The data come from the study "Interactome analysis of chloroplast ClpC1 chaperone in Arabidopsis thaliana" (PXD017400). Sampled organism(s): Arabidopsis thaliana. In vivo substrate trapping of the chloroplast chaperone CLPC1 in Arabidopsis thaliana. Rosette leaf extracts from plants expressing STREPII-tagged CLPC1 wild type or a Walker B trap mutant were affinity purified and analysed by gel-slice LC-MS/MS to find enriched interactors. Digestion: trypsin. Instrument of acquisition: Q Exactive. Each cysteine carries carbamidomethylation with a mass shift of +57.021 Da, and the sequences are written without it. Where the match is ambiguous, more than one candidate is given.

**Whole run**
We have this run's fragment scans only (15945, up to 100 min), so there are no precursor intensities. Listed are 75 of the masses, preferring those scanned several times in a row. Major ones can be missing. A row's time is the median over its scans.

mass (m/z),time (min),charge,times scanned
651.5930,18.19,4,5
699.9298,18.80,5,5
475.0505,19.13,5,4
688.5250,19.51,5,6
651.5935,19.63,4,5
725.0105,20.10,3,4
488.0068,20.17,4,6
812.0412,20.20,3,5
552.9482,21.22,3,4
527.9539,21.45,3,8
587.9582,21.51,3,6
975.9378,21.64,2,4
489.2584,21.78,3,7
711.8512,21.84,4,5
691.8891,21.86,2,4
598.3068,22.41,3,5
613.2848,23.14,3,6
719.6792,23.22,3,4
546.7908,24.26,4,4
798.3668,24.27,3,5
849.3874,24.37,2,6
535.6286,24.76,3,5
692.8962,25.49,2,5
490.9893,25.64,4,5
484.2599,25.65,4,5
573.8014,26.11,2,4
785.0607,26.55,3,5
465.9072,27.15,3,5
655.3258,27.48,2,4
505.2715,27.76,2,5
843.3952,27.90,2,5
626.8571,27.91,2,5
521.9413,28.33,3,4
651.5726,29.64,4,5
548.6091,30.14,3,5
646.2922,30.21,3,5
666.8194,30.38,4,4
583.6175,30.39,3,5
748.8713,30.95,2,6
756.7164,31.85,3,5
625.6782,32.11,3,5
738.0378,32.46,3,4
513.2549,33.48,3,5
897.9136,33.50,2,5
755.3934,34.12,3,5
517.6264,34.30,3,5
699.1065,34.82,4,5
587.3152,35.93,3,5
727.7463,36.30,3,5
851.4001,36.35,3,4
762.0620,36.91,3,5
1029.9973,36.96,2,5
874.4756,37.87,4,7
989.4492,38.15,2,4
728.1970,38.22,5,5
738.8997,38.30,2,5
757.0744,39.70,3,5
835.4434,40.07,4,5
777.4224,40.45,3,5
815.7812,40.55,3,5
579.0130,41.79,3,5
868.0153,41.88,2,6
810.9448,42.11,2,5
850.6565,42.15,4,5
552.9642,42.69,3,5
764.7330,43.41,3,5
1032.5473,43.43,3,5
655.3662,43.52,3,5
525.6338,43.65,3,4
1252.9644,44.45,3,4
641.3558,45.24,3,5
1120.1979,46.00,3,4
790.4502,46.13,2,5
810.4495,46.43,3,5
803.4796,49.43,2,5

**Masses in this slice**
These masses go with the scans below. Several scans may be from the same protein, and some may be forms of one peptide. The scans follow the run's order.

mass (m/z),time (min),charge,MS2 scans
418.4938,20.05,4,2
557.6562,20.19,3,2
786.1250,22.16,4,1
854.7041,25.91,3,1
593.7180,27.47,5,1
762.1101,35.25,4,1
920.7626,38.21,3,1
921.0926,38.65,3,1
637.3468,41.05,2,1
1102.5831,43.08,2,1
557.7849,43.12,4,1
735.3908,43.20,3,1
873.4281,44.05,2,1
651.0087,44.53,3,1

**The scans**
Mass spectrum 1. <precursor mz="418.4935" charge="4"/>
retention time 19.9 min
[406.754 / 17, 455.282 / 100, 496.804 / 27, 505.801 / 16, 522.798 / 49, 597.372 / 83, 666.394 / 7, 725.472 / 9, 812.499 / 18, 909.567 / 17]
Peak labels: 406.754 (y7++), 455.282 (y8++), 496.804 (y9-H2O++), 505.801 (y9++), 597.372 (y5+), 666.394 (internal-PSKPQK), 725.472 (y6+), 812.499 (y7+), 909.567 (y8+)
Candidate: ELLFASTPSKPQKPK, 0.90

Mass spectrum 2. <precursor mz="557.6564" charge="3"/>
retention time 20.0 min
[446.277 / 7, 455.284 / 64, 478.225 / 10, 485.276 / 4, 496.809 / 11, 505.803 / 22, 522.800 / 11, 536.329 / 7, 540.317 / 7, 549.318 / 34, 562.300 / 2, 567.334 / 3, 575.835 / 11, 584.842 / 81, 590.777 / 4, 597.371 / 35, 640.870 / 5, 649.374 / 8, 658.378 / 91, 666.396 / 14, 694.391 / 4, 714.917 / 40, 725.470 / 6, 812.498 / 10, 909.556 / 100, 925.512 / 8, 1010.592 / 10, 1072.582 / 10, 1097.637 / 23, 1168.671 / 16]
Same neutral mass as scan 1, in a different charge state and at about the same time. The peaks in common include scan 1's y5+, y6+, y7+, y8+, y8++ and y9++.
Peak labels: 446.277 (y8-H2O++), 455.284 (y8++), 485.276 (b4-H2O+), 505.803 (y9++), 540.317 (y10-H2O++), 549.318 (y10++), 575.835 (y11-H2O++), 584.842 (y11++), 597.371 (y5+), 649.374 (y12-H2O++), 658.378 (y12++), 666.396 (internal-PSKPQK), 714.917 (y13++), 725.470 (y6+), 812.498 (y7+), 909.556 (y8+), 1010.592 (y9+), 1097.637 (y10+), 1168.671 (y11+)
Candidate: ELLFASTPSKPQKPK, 0.99

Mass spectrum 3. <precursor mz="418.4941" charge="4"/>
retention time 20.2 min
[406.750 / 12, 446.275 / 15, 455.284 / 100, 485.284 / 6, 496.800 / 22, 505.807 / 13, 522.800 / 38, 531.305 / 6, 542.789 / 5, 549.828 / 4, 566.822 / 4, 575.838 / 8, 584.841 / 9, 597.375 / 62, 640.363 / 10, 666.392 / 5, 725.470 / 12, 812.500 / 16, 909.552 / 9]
The same neutral mass as scan 2, in a different charge state and at about the same time. Recurring here: that scan's y5+, y6+, y7+, y8+, y8++, y9++ and y11++.
Peak labels: 406.750 (y7++), 446.275 (y8-H2O++), 455.284 (y8++), 485.284 (b4-H2O+), 496.800 (y9-H2O++), 505.807 (y9++), 575.838 (y11-H2O++), 584.841 (y11++), 597.375 (y5+), 666.392 (internal-PSKPQK), 725.470 (y6+), 812.500 (y7+), 909.552 (y8+)
Candidate: ELLFASTPSKPQKPK, 0.90

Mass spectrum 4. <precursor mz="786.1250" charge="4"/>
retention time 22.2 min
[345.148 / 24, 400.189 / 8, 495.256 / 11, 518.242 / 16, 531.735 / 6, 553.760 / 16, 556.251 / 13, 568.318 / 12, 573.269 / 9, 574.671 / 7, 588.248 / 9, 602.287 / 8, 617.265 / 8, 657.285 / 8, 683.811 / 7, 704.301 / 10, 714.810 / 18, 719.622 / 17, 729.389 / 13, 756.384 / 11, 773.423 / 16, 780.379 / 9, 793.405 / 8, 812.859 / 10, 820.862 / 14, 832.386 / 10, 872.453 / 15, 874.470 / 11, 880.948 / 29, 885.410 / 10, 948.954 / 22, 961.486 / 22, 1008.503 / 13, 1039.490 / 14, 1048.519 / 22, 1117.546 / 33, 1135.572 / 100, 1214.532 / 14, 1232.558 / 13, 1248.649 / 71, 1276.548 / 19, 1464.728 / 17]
Peak labels: none made
Candidate: unidentified

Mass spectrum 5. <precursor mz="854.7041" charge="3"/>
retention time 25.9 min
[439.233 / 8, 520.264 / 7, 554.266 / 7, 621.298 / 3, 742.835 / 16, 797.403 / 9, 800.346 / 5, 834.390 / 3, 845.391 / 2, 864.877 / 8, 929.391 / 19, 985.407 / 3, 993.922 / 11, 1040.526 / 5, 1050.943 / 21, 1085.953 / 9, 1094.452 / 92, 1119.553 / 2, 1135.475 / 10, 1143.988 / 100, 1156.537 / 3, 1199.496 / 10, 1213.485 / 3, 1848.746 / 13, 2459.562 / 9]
Peak labels: 439.233 (y3+), 520.264 (y8++), 554.266 (y4+), 621.298 (y10++), 742.835 (y12++), 800.346 (y13++), 864.877 (y14++), 929.391 (y15++), 985.407 (y16-NH3++), 993.922 (y16++), 1050.943 (y17++), 1085.953 (y18-NH3++), 1094.452 (y18++), 1135.475 (b19-NH3++), 1143.988 (b19++), 1199.496 (y20-NH3++)
Candidate: FQVSNEEEDNESDTRIDDYTR, 0.99

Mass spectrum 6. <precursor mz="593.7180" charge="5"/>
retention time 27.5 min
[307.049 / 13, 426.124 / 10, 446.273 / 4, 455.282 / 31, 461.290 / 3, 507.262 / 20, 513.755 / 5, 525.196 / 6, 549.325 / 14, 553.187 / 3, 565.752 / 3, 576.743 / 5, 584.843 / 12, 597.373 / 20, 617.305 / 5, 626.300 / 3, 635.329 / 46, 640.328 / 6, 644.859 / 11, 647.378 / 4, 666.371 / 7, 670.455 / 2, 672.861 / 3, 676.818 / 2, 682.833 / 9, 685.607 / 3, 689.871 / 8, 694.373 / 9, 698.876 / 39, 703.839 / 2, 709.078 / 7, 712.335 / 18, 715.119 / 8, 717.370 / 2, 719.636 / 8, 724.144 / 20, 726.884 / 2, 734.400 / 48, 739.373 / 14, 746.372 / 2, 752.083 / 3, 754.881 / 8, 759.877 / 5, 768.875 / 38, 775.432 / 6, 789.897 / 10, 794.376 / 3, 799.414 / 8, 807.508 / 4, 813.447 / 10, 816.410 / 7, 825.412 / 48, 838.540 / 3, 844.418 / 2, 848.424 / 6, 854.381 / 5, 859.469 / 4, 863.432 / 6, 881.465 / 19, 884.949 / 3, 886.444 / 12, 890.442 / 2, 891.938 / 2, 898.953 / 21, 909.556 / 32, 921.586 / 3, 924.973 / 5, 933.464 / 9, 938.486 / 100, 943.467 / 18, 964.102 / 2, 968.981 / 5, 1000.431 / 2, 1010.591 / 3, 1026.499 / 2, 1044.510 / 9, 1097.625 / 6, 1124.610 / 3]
Compared with scan 2, this peptide measures about 1293.61 Da heavier. Recurring here: scan 2's y5+, y8+, y8++, y9+, y10+, y10++ and y11++.
Peak labels: 446.273 (y8-H2O++), 455.282 (y8++), 549.325 (y10++), 584.843 (y11++), 597.373 (y5+), 647.378 (y17+++), 709.078 (y19+++), 712.335 (b13++), 752.083 (y20+++), 759.877 (b14-H2O++), 768.875 (b14++), 816.410 (b15-H2O++), 825.412 (b15++), 859.469 (y23+++), 890.442 (b16-NH3++), 898.953 (b16++), 909.556 (y8+), 968.981 (b18-H2O++), 1010.591 (y9+), 1097.625 (y10+)
Candidate: ATSEHNAEGQLRELLFASTPSKPQKPK, 0.90

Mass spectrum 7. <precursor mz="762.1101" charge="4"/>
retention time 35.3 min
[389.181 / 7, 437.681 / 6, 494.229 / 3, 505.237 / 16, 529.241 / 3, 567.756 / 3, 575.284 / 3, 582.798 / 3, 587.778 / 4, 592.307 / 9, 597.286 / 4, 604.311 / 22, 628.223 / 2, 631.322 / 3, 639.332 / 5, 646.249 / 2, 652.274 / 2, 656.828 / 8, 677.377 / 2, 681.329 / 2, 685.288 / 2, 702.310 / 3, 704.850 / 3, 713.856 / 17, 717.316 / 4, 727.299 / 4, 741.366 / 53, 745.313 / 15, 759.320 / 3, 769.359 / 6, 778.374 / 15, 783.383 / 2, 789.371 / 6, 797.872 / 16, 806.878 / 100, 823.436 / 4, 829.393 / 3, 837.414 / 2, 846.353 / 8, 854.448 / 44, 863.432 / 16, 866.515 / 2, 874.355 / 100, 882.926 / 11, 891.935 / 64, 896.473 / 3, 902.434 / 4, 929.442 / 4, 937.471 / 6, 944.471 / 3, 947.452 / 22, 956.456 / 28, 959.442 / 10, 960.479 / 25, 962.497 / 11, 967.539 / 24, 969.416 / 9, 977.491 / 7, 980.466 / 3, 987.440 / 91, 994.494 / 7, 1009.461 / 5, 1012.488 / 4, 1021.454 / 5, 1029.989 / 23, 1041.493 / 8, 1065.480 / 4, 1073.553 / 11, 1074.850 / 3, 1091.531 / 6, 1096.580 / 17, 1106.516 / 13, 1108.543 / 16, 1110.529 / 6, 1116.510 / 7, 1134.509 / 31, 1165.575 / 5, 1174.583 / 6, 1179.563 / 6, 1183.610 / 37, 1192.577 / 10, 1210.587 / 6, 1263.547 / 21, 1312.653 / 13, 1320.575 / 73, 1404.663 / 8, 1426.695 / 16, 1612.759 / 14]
Peak labels: 437.681 (b7++), 494.229 (b8++), 505.237 (y4+), 529.241 (b4+), 567.756 (b9++), 592.307 (y10++), 604.311 (y5+), 652.274 (b11-NH3++), 656.828 (y11++), 704.850 (y12-H2O++), 713.856 (y12++), 717.316 (a6+), 727.299 (b6-H2O+), 741.366 (y6+), 745.313 (b6+), 769.359 (y13-H2O++), 778.374 (y13++), 797.872 (y14-H2O++), 806.878 (y14++), 837.414 (y7-NH3+), 854.448 (y7+), 863.432 (y15++), 874.355 (b7+), 882.926 (y16-H2O++), 891.935 (y16++), 947.452 (y17-H2O++), 956.456 (y17++), 959.442 (a8+), 967.539 (y8+), 987.440 (b8+), 1029.989 (y18++), 1096.580 (y9+), 1106.516 (a9+), 1116.510 (b9-H2O+), 1134.509 (b9+), 1183.610 (y10+), 1263.547 (b10+), 1312.653 (y11+), 1320.575 (b11+), 1426.695 (y12+), 1612.759 (y14+)
Candidate: ERENSEEIFEGIGENESEILHVENSR, 0.99

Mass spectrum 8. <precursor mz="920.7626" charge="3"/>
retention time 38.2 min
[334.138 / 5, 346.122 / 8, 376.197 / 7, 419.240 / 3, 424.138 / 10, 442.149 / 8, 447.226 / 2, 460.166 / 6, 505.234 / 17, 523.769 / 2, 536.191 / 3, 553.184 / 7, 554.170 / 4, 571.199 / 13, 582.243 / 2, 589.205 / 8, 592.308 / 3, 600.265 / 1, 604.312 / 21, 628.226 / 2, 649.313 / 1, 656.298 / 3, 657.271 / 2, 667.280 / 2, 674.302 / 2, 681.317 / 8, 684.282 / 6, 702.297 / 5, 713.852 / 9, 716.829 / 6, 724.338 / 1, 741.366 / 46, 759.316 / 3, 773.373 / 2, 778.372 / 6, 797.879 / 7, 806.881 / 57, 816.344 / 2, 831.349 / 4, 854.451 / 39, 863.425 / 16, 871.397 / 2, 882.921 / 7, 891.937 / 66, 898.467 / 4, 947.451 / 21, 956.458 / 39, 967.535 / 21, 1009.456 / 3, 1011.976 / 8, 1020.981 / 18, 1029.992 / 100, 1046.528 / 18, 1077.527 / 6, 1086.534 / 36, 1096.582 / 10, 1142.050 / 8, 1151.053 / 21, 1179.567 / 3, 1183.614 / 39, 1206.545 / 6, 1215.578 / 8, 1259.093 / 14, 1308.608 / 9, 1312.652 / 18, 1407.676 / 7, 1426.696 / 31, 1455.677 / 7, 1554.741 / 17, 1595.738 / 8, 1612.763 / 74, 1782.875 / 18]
Against scan 7, this peptide measures about 285.15 Da lighter. The peaks in common include that scan's y12++, y13++, y14+, y14++, y15++, y16++, y17++ and y18++. Shifted by that mass: that scan's b6+ to 460.166 (b4+ here), b8+ to 702.297 (b6+ here).
Peak labels: 334.138 (internal-FEG), 376.197 (y3+), 447.226 (internal-IFEG), 460.166 (b4+), 505.234 (y4+), 571.199 (b5-H2O+), 592.308 (y10++), 604.312 (y5+), 674.302 (a6+), 684.282 (b6-H2O+), 702.297 (b6+), 713.852 (y12++), 724.338 (y6-NH3+), 741.366 (y6+), 778.372 (y13++), 797.879 (y14-H2O++), 806.881 (y14++), 831.349 (b7-H2O+), 854.451 (y7+), 863.425 (y15++), 891.937 (y16++), 947.451 (y17-H2O++), 956.458 (y17++), 967.535 (y8+), 1020.981 (y18-H2O++), 1029.992 (y18++), 1077.527 (y19-H2O++), 1086.534 (y19++), 1096.582 (y9+), 1142.050 (y20-H2O++), 1151.053 (y20++), 1183.614 (y10+), 1215.578 (y21++), 1259.093 (y22++), 1312.652 (y11+), 1426.696 (y12+), 1595.738 (y14-NH3+), 1612.763 (y14+), 1782.875 (y16+)
Candidate: ENSEEIFEGIGENESEILHVENSR, 0.99

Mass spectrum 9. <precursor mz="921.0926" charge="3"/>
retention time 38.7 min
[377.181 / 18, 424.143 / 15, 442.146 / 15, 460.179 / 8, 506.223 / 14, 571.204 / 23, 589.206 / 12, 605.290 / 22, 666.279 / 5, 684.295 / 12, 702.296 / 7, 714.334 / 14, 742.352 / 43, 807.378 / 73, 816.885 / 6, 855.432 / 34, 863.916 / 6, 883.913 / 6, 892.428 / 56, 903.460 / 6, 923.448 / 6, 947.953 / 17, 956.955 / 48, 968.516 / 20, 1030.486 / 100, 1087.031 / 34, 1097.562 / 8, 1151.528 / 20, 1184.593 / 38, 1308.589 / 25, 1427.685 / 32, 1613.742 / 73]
Relative to scan 8, the neutral mass is about 0.99 Da heavier. Recurring here: scan 8's b6+. Moved by the same mass: scan 8's y3+ to 377.181, y4+ to 506.223, y5+ to 605.290, y6+ to 742.352, y7+ to 855.432.
Peak labels: 377.181 (y3+), 506.223 (y4+), 571.204 (b5-H2O+), 589.206 (b5+), 605.290 (y5+), 684.295 (b6-H2O+), 702.296 (b6+), 714.334 (y12++), 742.352 (y6+), 807.378 (y14++), 855.432 (y7+), 863.916 (y15++), 883.913 (y16-NH3++), 892.428 (y16++), 947.953 (y17-H2O++), 956.955 (y17++), 968.516 (y8+), 1030.486 (y18++), 1087.031 (y19++), 1097.562 (y9+), 1184.593 (y10+), 1427.685 (y12+), 1613.742 (y14+)
Candidate: ENSEEIFEGIGENESEILHVEN(deam)SR, 0.95

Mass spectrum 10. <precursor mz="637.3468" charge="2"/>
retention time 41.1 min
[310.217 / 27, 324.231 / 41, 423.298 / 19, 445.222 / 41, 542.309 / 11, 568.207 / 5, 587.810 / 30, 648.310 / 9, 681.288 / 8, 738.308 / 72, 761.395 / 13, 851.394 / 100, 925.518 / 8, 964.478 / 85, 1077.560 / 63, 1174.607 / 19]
Peak labels: 310.217 (b3+), 587.810 (y10++), 964.478 (y8+), 1077.560 (y9+), 1174.607 (y10+)
Candidate: VPLEPSFVETR, 0.90

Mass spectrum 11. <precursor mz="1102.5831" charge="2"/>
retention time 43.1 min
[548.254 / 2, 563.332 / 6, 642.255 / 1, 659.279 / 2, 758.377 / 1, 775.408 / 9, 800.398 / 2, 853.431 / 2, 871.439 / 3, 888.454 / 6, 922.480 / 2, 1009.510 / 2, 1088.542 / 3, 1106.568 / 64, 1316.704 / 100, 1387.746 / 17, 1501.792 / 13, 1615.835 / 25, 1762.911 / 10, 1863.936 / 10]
Peak labels: 563.332 (y4+), 758.377 (y6-NH3+), 775.408 (y6+), 800.398 (b7-NH3+), 871.439 (b8-NH3+), 888.454 (b8+), 922.480 (y7+), 1009.510 (y8+), 1088.542 (y9-H2O+), 1106.568 (y9+), 1316.704 (y11+), 1387.746 (y12+), 1501.792 (y13+), 1615.835 (y14+), 1762.911 (y15+), 1863.936 (y16+)
Candidate: VLQTFNNAPIPSFPDQLFR, 0.99

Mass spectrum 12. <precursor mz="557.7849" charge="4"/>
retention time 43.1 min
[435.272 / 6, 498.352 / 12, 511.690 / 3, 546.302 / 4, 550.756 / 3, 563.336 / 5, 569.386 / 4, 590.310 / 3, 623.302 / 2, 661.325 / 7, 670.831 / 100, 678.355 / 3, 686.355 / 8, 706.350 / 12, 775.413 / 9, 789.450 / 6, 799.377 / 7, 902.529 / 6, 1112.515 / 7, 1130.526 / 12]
Peak labels: 435.272 (y3+), 546.302 (y4-NH3+), 563.336 (y4+), 670.831 (y11++), 686.355 (b6-NH3+), 706.350 (y12++), 799.377 (y6+), 1112.515 (y9-H2O+), 1130.526 (y9+)
Candidate: VLQTFNNAPIPSFPDQLFR, carrying an aluminium ion in place of three protons (+23.958 Da) at an undetermined site, 0.40

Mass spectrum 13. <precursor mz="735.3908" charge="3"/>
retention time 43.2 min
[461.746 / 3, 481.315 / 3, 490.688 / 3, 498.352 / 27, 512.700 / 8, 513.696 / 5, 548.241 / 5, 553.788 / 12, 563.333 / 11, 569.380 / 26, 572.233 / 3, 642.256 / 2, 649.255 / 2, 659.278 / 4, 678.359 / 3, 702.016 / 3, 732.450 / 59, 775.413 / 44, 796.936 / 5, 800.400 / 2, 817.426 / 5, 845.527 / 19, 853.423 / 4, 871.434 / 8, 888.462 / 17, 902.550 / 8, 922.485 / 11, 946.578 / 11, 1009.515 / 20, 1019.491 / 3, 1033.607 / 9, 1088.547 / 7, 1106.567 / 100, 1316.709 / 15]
The same neutral mass as scan 11, in a different charge state and at about the same time. The peaks in common include that scan's b8+, y4+, y6+, y7+, y8+, y9+ and y11+.
Peak labels: 461.746 (y7++), 553.788 (y9++), 563.333 (y4+), 678.359 (y5+), 775.413 (y6+), 800.400 (b7-NH3+), 817.426 (b7+), 871.434 (b8-NH3+), 888.462 (b8+), 922.485 (y7+), 1009.515 (y8+), 1106.567 (y9+), 1316.709 (y11+)
Candidate: VLQTFNNAPIPSFPDQLFR, 0.90

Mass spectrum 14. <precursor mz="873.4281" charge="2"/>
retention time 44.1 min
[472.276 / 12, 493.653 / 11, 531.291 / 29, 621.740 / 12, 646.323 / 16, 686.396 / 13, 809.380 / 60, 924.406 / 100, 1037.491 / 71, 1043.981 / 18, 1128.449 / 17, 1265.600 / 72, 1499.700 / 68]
Peak labels: 531.291 (y5+), 809.380 (y7+), 924.406 (y8+), 1037.491 (y9+), 1265.600 (y11+), 1499.700 (y13+)
Candidate: VFSFDLLDYDGGEIR, 0.99

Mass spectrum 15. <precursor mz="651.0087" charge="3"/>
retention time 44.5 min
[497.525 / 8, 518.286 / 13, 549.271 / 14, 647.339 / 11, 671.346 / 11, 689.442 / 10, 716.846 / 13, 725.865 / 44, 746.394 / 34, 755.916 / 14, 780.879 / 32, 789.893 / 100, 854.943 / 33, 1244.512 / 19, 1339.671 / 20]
Peak labels: 518.286 (y4+), 549.271 (y9++), 725.865 (y12-NH3++), 746.394 (y6+), 789.893 (y13-NH3++), 854.943 (y14++), 1339.671 (y11+)
Candidate: ELIQQELDHVVEELEK, 0.80 / ELIQHELDQVVEELEK, 0.10

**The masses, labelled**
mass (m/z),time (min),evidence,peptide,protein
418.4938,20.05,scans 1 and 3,ELLFASTPSKPQKPK,peroxidase (A0A7G2FAV7)
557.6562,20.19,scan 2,ELLFASTPSKPQKPK,peroxidase (A0A7G2FAV7)
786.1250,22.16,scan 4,unknown,-
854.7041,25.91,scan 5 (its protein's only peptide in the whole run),FQVSNEEEDNESDTRIDDYTR,Tetratricopeptide repeat (TPR)-like superfamily protein (A0A654E7I3) (rests on one peptide)
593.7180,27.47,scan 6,ATSEHNAEGQLRELLFASTPSKPQKPK,peroxidase (A0A7G2FAV7)
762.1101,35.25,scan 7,ERENSEEIFEGIGENESEILHVENSR,peroxidase (A0A7G2FAV7)
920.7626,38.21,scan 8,ENSEEIFEGIGENESEILHVENSR,peroxidase (A0A7G2FAV7)
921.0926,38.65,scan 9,ENSEEIFEGIGENESEILHVEN(deam)SR,peroxidase (A0A7G2FAV7)
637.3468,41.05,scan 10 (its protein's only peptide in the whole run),VPLEPSFVETR,Transcription initiation factor TFIID subunit 5 (A0A7G2FB64) (rests on one peptide)
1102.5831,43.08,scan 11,VLQTFNNAPIPSFPDQLFR,RBP45B
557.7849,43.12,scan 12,"VLQTFNNAPIPSFPDQLFR and an aluminium ion in place of three protons (+23.958 Da), position not fixed by the fragments (only a guess)","RBP45B, if the peptide is right"
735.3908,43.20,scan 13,VLQTFNNAPIPSFPDQLFR,RBP45B
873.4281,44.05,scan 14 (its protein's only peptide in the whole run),VFSFDLLDYDGGEIR,RPA1A (rests on one peptide)
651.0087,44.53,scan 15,ELIQQELDHVVEELEK (uncertain),"AK1, if the peptide is right"

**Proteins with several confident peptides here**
- Scans 1, 2, 3, 6, 7, 8 and 9: 4 peptides of peroxidase (AT9943_LOCUS19928, A0A7G2FAV7). These scans cover residues 646-671 and 777-803 of its 810 residues.